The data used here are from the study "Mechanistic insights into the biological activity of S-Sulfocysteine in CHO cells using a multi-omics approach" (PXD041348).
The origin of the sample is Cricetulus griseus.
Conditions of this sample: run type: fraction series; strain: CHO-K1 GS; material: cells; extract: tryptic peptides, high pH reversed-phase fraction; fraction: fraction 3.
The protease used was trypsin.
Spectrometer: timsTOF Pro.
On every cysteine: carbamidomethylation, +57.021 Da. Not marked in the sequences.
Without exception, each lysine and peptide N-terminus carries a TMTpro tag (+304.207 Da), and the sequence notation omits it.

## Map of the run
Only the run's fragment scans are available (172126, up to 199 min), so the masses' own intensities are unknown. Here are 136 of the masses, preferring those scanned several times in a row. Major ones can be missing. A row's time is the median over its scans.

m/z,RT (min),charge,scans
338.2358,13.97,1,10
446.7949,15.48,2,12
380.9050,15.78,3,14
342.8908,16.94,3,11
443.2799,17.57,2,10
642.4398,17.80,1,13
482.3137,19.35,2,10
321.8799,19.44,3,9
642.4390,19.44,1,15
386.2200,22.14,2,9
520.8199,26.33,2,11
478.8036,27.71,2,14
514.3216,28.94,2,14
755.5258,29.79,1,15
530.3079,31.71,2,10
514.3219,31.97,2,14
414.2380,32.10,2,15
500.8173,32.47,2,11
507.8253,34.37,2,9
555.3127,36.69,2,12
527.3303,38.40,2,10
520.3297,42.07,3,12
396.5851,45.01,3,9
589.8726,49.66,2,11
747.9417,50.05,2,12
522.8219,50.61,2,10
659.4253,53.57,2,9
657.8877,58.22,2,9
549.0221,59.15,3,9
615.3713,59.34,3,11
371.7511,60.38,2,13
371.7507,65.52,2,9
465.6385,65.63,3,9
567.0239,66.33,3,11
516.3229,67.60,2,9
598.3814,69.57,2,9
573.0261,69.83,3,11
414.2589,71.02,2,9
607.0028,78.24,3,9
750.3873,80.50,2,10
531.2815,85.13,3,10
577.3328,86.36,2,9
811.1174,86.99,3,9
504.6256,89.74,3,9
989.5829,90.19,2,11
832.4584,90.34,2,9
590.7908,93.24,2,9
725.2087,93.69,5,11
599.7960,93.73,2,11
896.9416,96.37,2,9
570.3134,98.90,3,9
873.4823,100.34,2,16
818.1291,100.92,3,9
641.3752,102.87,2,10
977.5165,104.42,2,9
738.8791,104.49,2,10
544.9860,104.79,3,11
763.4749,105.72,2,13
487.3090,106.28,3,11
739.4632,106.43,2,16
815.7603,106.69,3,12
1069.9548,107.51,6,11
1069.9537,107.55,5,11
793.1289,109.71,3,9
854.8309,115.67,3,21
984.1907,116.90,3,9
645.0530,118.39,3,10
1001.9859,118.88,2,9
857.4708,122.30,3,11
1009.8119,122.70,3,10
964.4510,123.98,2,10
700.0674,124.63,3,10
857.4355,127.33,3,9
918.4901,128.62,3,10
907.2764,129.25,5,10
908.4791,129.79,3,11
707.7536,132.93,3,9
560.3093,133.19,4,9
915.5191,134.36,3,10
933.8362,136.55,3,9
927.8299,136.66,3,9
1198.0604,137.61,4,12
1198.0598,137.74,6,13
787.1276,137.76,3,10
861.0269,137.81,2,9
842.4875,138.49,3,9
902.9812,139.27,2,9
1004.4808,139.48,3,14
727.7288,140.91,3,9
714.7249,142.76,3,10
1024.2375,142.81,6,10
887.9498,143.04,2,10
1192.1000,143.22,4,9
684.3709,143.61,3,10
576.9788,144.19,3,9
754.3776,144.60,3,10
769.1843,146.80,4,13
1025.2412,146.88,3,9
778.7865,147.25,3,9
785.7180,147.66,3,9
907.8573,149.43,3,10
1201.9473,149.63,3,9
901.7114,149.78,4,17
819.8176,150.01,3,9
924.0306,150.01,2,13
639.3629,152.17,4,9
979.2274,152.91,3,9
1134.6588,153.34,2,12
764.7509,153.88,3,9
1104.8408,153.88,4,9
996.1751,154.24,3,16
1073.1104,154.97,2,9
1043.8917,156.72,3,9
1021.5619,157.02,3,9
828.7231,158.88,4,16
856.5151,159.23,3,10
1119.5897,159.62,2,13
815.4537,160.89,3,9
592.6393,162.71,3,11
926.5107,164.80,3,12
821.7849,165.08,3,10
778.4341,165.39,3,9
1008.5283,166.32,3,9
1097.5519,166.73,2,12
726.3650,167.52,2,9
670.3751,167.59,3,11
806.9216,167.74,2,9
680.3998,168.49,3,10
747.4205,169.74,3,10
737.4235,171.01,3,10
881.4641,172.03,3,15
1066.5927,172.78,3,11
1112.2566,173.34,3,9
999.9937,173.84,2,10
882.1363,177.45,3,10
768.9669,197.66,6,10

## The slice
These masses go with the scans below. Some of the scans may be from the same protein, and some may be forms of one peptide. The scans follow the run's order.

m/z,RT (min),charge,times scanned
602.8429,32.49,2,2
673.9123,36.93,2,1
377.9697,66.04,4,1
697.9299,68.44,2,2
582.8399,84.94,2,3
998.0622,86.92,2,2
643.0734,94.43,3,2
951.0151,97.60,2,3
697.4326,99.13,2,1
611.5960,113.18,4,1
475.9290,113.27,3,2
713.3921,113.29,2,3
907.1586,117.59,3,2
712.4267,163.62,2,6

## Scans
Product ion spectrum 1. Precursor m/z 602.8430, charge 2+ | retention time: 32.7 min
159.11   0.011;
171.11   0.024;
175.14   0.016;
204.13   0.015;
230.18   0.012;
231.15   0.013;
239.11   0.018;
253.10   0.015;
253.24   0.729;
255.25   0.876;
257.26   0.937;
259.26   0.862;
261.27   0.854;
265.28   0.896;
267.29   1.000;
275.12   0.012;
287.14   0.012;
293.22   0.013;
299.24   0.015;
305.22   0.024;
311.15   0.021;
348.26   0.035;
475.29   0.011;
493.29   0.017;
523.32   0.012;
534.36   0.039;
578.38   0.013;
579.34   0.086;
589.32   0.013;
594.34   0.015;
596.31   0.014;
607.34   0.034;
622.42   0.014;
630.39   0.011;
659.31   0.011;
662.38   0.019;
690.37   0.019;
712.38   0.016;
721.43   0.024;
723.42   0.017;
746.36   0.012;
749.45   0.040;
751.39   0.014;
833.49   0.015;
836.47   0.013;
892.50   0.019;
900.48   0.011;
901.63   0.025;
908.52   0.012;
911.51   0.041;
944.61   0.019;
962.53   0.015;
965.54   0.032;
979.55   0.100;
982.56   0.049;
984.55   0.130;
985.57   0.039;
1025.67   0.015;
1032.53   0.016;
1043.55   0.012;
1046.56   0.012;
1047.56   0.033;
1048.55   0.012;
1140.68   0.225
Peak assignments: no ion series assigned
Ranked matches: none found

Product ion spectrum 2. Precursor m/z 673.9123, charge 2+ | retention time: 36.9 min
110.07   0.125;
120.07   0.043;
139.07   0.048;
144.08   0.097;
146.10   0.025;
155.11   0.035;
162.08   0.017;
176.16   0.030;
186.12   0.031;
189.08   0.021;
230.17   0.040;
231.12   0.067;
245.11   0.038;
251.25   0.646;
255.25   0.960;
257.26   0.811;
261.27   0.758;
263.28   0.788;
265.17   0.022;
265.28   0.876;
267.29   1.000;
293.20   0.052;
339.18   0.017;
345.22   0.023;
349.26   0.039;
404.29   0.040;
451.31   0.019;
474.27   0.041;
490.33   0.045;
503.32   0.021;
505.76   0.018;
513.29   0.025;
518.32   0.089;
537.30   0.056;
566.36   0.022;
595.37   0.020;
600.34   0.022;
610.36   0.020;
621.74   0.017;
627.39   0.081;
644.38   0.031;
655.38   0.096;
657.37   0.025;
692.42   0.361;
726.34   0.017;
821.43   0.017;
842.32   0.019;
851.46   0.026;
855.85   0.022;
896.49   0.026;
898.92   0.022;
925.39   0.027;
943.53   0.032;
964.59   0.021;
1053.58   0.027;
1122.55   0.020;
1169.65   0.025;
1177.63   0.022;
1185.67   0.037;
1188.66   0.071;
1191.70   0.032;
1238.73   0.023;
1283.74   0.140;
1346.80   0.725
Peak assignments:
110.07 → imm(H)
404.29 → b_1
451.31 → y_1
490.33 → a_2
518.32 → b_2
595.37 → y_3
627.39 → a_3
655.38 → b_3
692.42 → y_4
896.49 → b_6
943.53 → y_6
1346.80 → precursor
Ranked matches: {"VNHPGSK": 0.90}
Protein: Nucleobindin 2 (A0A8C2LRY5)

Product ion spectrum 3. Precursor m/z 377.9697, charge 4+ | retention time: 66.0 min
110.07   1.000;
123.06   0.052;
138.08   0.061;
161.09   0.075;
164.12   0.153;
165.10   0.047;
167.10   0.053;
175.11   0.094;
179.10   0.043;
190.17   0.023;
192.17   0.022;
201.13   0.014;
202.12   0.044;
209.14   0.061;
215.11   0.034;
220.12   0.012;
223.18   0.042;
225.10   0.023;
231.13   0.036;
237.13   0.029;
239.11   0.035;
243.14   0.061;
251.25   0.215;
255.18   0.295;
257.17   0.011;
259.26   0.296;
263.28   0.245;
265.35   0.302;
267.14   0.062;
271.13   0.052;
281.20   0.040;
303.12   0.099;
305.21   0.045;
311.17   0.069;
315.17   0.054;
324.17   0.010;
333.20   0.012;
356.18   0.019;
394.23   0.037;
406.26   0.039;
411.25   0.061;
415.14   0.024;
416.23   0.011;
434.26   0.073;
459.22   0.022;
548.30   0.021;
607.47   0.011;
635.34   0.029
Peak assignments:
110.07 → imm(H)
257.17 → y_2-NH3
305.21 → tag ion
394.23 → y_3-NH3
406.26 → a_1
411.25 → y_3
434.26 → b_1
548.30 → y_4
635.34 → y_5
Ranked matches: {"ELDLVSHHVR": 0.90}
Protein: Nucleobindin 2 (A0A8C2LRY5)

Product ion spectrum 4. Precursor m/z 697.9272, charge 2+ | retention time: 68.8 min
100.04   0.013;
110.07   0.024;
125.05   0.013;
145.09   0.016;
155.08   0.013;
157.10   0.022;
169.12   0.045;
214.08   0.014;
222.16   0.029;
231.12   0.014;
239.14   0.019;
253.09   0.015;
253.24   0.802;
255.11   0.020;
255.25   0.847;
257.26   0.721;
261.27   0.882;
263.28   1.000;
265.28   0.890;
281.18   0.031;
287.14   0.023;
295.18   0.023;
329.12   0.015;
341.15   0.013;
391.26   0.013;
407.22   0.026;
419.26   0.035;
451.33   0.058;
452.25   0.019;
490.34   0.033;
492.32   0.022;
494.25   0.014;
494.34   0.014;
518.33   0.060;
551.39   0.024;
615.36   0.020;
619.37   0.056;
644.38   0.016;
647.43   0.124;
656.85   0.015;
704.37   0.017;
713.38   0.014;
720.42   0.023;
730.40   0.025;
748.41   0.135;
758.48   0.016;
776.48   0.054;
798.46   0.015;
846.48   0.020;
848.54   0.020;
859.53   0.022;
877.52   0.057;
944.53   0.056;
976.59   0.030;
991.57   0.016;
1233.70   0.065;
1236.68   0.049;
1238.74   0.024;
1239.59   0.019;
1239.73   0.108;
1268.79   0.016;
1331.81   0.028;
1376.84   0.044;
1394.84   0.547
Peak assignments:
391.26 → a_1
419.26 → b_1
451.33 → y_1
518.33 → b_2
619.37 → b_3
647.43 → y_3
720.42 → a_4
730.40 → b_4-H2O
748.41 → b_4
758.48 → y_4-H2O
776.48 → y_4
859.53 → y_5-H2O
877.52 → y_5
944.53 → b_6
976.59 → y_6
1394.84 → precursor
Ranked matches: {"NVTEPVK": 0.90}
Protein: EARP and GARP complex-interacting protein 1 (Eipr1, G3I3C2)

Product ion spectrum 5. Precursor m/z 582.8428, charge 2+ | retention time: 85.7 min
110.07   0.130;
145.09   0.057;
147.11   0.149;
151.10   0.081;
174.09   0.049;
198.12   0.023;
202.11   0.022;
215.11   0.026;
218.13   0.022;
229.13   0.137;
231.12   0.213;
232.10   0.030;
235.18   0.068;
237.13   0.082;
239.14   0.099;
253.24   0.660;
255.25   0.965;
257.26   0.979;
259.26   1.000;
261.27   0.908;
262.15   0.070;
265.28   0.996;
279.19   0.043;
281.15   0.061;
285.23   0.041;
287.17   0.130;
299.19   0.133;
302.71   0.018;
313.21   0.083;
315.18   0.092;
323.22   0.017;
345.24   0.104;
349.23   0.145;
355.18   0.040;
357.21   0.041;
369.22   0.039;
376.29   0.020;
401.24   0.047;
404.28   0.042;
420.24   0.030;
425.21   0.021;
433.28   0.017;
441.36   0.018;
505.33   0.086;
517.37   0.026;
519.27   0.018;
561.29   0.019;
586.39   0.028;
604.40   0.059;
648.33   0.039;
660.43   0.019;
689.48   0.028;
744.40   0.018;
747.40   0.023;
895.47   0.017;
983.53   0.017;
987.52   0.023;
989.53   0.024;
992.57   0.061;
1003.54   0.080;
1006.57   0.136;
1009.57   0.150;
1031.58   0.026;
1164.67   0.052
Peak assignments: no ion series assigned
Ranked matches: none found

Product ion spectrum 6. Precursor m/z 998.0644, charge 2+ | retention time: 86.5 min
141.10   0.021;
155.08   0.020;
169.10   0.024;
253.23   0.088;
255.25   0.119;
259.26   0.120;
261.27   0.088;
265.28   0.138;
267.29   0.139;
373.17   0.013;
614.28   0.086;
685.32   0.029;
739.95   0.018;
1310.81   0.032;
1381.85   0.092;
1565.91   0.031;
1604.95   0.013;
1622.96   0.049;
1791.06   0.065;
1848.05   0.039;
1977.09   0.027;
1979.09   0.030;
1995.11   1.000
Peak assignments:
373.17 → y_4
614.28 → y_7
685.32 → y_8
739.95 → b_8 2+
1310.81 → b_6
1381.85 → b_7
1565.91 → b_9
1604.95 → b_10-H2O
1622.96 → b_10
1791.06 → b_12
1848.05 → b_13
1995.11 → precursor
Ranked matches: {"KFQQGIAPSGPAGE": 0.99}
Protein: Nucleobindin 2 (A0A8C2LRY5)

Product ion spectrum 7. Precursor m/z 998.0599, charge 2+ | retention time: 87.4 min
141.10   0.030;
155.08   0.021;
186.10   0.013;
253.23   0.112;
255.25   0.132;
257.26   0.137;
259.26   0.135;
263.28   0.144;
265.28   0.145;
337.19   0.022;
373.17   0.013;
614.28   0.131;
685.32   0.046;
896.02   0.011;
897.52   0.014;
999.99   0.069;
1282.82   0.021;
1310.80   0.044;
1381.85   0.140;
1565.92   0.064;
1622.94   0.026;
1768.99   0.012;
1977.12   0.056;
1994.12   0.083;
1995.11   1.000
The same precursor as scan 6. Recurring here: that scan's b_6, b_7, b_9, b_10, y_4, y_7 and y_8.
Peak assignments:
373.17 → y_4
614.28 → y_7
685.32 → y_8
896.02 → b_12 2+
1310.80 → b_6
1381.85 → b_7
1565.92 → b_9
1622.94 → b_10
1995.11 → precursor
Ranked matches: {"KFQQGIAPSGPAGE": 0.90}
Protein: Nucleobindin 2 (A0A8C2LRY5)

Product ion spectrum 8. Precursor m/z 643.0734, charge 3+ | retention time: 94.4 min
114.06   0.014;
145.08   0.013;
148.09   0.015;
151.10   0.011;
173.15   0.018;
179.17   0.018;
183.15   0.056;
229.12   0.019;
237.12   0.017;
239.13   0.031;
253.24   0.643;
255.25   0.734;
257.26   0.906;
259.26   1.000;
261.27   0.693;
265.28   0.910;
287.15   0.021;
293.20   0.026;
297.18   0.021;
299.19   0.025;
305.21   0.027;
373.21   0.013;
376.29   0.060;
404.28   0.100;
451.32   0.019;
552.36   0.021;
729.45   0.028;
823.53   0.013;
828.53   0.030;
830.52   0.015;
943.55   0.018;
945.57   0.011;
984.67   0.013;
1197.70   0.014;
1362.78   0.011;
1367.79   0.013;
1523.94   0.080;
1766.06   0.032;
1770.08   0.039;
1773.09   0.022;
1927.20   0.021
Peak assignments:
305.21 → tag ion
376.29 → a_1
404.28 → b_1
451.32 → y_1
552.36 → y_2
729.45 → b_4
828.53 → b_5
943.55 → b_6
984.67 → y_3
1523.94 → y_8
1927.20 → precursor
Ranked matches: {"VPIDVDKTK": 0.90}
Protein: Nucleobindin 2 (A0A8C2LRY5)

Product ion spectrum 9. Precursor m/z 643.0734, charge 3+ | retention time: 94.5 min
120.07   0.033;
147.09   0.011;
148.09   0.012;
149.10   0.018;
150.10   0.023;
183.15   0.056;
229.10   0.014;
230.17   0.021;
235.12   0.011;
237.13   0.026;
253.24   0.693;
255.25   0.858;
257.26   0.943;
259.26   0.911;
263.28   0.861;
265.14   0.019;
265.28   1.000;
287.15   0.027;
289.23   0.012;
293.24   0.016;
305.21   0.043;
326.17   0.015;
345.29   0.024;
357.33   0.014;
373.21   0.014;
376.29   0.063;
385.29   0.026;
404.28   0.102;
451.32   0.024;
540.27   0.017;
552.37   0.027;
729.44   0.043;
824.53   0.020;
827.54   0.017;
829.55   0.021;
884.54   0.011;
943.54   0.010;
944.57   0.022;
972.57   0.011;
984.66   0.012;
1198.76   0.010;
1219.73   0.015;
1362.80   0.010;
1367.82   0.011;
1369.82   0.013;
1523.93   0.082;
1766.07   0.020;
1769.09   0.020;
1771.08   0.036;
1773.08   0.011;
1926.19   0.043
Same precursor as scan 8 and at about the same time. Shared peaks include scan 8's b_1, b_4, b_6, y_1, y_2, y_3 and y_8.
Peak assignments:
305.21 → tag ion
376.29 → a_1
404.28 → b_1
451.32 → y_1
552.37 → y_2
729.44 → b_4
943.54 → b_6
984.66 → y_3
1198.76 → y_5
1523.93 → y_8
Ranked matches: {"VPIDVDKTK": 0.80, "none of these": 0.20}
Protein: Nucleobindin 2 (A0A8C2LRY5), if the peptide is right

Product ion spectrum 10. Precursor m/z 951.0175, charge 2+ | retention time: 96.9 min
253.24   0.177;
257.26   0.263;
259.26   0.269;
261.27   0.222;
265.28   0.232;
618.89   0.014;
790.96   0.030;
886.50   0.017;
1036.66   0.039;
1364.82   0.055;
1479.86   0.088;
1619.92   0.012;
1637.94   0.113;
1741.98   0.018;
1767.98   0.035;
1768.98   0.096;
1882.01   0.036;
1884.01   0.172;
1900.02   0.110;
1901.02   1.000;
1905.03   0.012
Peak assignments:
618.89 → b_6 2+
790.96 → b_9 2+
1036.66 → b_4
1364.82 → b_7
1479.86 → b_8
1619.92 → b_10-H2O
1637.94 → b_10
1768.98 → b_11
1901.02 → precursor
Ranked matches: {"AKLDSLQDTGMN": 0.90}
Protein: Nucleobindin 2 (A0A8C2LRY5)

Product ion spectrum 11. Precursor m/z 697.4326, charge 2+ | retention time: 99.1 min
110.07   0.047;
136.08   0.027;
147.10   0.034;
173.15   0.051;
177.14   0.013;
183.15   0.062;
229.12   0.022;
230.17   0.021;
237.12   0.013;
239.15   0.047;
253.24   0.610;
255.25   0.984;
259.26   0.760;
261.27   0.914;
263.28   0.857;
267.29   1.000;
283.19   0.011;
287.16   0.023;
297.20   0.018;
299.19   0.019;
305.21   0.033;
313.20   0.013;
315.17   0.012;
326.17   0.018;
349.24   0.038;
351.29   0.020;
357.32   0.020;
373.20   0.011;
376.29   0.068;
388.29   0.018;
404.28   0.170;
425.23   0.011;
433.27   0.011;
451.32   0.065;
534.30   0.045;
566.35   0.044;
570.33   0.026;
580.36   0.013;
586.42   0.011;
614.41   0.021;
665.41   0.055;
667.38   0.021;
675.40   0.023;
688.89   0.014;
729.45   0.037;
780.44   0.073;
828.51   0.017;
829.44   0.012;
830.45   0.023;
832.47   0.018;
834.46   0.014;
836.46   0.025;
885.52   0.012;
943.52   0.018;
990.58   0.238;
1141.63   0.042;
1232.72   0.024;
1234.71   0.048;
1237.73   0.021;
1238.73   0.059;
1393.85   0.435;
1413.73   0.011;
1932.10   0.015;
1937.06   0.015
Against scan 8, this peptide measures about 533.35 Da lighter. Recurring here: scan 8's b_1, b_4, b_5 and y_1. Moved by the same mass: scan 8's y_8 to 990.58 (y_6 here).
Peak assignments:
305.21 → tag ion
376.29 → a_1
404.28 → b_1
451.32 → y_1
566.35 → y_2
586.42 → a_3
614.41 → b_3
665.41 → y_3
729.45 → b_4
780.44 → y_4
828.51 → b_5
990.58 → y_6
1393.85 → precursor
Ranked matches: {"VPIDVDK": 0.70, "none of these": 0.30}
Protein: Nucleobindin 2 (A0A8C2LRY5), if the peptide is right

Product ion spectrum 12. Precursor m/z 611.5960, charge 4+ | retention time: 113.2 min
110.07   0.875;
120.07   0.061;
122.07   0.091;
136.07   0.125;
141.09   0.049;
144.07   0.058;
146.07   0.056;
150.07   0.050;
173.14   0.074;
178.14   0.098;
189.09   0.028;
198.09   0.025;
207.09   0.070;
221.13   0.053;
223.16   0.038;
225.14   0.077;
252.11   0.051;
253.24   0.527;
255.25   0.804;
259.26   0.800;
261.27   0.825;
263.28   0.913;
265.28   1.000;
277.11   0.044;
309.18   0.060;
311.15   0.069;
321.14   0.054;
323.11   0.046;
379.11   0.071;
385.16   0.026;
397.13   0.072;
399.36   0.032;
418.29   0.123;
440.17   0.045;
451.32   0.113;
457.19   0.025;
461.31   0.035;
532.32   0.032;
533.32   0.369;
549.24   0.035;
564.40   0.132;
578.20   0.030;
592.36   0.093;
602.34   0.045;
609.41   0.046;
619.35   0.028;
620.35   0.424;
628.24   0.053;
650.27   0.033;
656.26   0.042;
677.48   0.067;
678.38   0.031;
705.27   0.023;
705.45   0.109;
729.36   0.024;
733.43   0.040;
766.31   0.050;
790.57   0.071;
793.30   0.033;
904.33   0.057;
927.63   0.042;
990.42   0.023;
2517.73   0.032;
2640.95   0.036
Peak assignments:
110.07 → imm(H)
418.29 → b_1
451.32 → y_1
533.32 → b_2
564.40 → y_2
592.36 → a_3
602.34 → b_3-H2O
620.35 → b_3
677.48 → y_3
705.45 → a_4
733.43 → b_4
790.57 → y_4
927.63 → y_5
Ranked matches: {"LDSLQDTGMNHHLLLK": 0.99}
Protein: Nucleobindin 2 (A0A8C2LRY5)

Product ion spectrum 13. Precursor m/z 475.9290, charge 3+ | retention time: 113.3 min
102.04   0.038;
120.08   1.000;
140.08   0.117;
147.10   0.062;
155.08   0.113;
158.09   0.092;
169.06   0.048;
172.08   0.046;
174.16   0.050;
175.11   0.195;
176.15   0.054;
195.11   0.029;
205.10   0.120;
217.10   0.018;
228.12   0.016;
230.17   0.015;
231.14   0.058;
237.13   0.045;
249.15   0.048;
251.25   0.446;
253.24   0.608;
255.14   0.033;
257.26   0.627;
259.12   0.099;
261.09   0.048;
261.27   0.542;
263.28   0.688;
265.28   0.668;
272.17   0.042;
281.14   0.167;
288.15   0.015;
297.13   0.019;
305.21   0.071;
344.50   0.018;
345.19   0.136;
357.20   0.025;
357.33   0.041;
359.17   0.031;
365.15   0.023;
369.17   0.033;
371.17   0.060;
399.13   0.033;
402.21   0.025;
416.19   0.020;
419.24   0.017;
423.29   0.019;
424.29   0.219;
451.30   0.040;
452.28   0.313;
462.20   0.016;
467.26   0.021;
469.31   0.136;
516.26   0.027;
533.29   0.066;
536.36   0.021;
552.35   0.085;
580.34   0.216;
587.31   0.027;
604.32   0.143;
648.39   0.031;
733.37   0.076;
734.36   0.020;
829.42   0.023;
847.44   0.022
Peak assignments:
120.08 → imm(F)
158.09 → y_1-NH3
255.14 → y_2-NH3
272.17 → y_2
305.21 → tag ion
359.17 → internal NFP
402.21 → y_3-NH3
419.24 → y_3
424.29 → a_1
452.28 → b_1
516.26 → y_4-NH3
552.35 → a_2
580.34 → b_2
604.32 → y_5
733.37 → y_6
829.42 → y_7-NH3
Ranked matches: {"FQIEANFPR": 0.99}
Protein: FAS-associated factor 2 (Faf2, A0A8C2MED2)

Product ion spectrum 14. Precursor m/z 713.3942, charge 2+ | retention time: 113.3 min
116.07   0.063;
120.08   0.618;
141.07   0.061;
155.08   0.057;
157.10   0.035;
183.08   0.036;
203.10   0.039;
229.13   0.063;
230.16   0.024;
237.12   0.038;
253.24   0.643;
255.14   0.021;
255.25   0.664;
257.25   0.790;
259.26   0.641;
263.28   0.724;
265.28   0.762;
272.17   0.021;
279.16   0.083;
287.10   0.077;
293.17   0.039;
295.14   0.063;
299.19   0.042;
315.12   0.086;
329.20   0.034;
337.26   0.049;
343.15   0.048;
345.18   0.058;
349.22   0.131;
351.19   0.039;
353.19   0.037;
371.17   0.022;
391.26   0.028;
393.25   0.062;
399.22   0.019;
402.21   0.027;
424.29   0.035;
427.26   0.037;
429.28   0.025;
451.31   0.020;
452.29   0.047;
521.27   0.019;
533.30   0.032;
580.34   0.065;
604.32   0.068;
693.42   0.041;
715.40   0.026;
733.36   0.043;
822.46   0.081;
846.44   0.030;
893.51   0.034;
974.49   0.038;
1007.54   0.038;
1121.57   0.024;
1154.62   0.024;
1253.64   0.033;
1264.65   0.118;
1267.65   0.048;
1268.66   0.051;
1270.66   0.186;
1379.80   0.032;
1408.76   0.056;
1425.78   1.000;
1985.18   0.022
The same neutral mass as scan 13, at another charge and at about the same time. Shared peaks include that scan's b_1, b_2, y_2, y_5 and y_6.
Peak assignments:
120.08 → imm(F)
255.14 → y_2-NH3
272.17 → y_2
402.21 → y_3-NH3
424.29 → a_1
452.29 → b_1
580.34 → b_2
604.32 → y_5
693.42 → b_3
733.36 → y_6
822.46 → b_4
846.44 → y_7
893.51 → b_5
974.49 → y_8
1007.54 → b_6
1154.62 → b_7
1425.78 → precursor
Ranked matches: {"FQIEANFPR": 0.90}
Protein: FAS-associated factor 2 (Faf2, A0A8C2MED2)

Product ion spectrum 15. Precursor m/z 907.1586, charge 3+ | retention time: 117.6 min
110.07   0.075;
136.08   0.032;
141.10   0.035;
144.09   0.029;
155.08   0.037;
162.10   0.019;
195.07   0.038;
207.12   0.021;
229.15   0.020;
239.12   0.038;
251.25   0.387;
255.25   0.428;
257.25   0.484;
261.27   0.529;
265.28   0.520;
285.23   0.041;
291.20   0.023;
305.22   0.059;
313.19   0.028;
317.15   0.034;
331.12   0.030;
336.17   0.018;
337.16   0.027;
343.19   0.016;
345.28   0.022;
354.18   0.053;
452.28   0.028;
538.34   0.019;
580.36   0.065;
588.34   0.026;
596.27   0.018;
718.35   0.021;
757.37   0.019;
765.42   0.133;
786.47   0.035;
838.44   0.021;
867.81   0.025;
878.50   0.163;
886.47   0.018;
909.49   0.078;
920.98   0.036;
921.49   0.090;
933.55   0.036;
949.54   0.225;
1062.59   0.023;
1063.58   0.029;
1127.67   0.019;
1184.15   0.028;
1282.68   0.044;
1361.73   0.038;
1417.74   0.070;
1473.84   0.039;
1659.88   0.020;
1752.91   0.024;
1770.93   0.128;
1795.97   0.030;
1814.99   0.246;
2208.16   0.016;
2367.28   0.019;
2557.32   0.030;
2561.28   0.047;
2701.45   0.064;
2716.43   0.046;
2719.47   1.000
Peak assignments:
110.07 → imm(H)
239.12 → y_2-H2O
336.17 → y_3-H2O
354.18 → y_3
452.28 → b_1
588.34 → y_7 2+
765.42 → b_4
786.47 → y_4
878.50 → b_5
921.49 → y_15 2+
933.55 → y_5
949.54 → b_6
1062.59 → y_6
1063.58 → y_6 isotope
1361.73 → y_9
1752.91 → y_14-H2O
1770.93 → y_14
2719.47 → precursor
Ranked matches: {"FQQGIAPSGPAGELEFKPHT": 0.99}
Protein: Nucleobindin 2 (A0A8C2LRY5)

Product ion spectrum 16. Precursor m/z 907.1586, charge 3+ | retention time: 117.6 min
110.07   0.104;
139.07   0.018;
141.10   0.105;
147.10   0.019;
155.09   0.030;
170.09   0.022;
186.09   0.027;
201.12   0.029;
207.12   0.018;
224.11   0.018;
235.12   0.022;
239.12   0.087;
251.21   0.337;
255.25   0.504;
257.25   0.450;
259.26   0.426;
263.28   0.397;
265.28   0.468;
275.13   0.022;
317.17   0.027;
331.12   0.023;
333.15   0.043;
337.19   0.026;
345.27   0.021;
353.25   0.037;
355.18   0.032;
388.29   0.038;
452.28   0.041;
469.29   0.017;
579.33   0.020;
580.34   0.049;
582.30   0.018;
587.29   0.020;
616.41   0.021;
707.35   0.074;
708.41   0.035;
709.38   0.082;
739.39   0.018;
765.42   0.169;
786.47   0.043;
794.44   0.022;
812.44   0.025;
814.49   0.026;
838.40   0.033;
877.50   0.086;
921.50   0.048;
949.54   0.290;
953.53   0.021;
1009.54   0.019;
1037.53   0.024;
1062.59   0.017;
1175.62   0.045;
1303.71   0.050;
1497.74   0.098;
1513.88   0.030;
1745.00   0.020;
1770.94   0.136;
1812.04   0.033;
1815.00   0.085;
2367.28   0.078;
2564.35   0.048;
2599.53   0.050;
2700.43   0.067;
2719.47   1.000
The same precursor as scan 15 and at about the same time. The peaks in common include that scan's b_1, b_4, b_6, y_4, y_6, y_14 and y_15 2+.
Peak assignments:
110.07 → imm(H)
239.12 → y_2-H2O
452.28 → b_1
579.33 → y_7-H2O 2+
580.34 → b_2
708.41 → b_3
765.42 → b_4
786.47 → y_4
921.50 → y_15 2+
949.54 → b_6
1062.59 → y_6
1770.94 → y_14
2719.47 → precursor
Ranked matches: {"FQQGIAPSGPAGELEFKPHT": 0.90}
Protein: Nucleobindin 2 (A0A8C2LRY5)

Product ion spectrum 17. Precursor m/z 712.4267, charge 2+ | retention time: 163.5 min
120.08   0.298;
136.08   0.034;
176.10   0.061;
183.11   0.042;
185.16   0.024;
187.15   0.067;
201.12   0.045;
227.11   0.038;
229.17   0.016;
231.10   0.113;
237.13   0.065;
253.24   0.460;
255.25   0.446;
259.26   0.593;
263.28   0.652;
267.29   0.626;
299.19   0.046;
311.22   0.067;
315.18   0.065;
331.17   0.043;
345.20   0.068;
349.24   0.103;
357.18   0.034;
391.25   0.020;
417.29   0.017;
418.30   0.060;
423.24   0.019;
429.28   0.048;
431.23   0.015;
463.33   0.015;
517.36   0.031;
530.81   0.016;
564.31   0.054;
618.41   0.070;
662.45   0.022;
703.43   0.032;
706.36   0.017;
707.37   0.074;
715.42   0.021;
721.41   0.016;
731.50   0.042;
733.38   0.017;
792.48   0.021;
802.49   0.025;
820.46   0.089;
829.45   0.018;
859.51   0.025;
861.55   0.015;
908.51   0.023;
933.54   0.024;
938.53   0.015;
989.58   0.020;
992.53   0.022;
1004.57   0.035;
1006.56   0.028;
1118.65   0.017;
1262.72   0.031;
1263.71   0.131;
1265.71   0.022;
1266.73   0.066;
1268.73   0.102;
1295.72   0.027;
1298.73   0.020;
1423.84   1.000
Peak assignments:
120.08 → imm(F)
418.30 → b_1
517.36 → b_2
564.31 → y_4
618.41 → b_3
703.43 → precursor-H2O 2+
731.50 → b_4
989.58 → b_6
1006.56 → y_8
1118.65 → b_7-H2O
1423.84 → precursor
Ranked matches: {"LVTLEEFLR": 0.90}
Protein: Nucleobindin 2 (A0A8C2LRY5)

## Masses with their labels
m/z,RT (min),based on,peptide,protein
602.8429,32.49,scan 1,unknown,-
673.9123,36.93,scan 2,VNHPGSK,Nucleobindin 2 (A0A8C2LRY5)
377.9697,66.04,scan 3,ELDLVSHHVR,Nucleobindin 2 (A0A8C2LRY5)
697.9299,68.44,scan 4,NVTEPVK,Eipr1
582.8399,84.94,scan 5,unknown,-
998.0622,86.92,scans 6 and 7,KFQQGIAPSGPAGE,Nucleobindin 2 (A0A8C2LRY5)
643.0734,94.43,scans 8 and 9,VPIDVDKTK,Nucleobindin 2 (A0A8C2LRY5)
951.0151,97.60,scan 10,AKLDSLQDTGMN,Nucleobindin 2 (A0A8C2LRY5)
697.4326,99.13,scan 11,VPIDVDK (uncertain),"Nucleobindin 2 (A0A8C2LRY5), if the peptide is right"
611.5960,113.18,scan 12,LDSLQDTGMNHHLLLK,Nucleobindin 2 (A0A8C2LRY5)
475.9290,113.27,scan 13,FQIEANFPR,Faf2
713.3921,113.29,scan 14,FQIEANFPR,Faf2
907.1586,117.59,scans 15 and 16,FQQGIAPSGPAGELEFKPHT,Nucleobindin 2 (A0A8C2LRY5)
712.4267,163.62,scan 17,LVTLEEFLR,Nucleobindin 2 (A0A8C2LRY5)

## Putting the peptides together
- Scans 2, 3, 6, 7, 8, 10, 12, 15, 16 and 17: 8 peptides of Nucleobindin 2 (A0A8C2LRY5). These scans cover residues 25-33, 91-100, 120-137, 220-226, 312-320 and 400-420 of its 420 residues. Scans 9 and 11 may belong here too.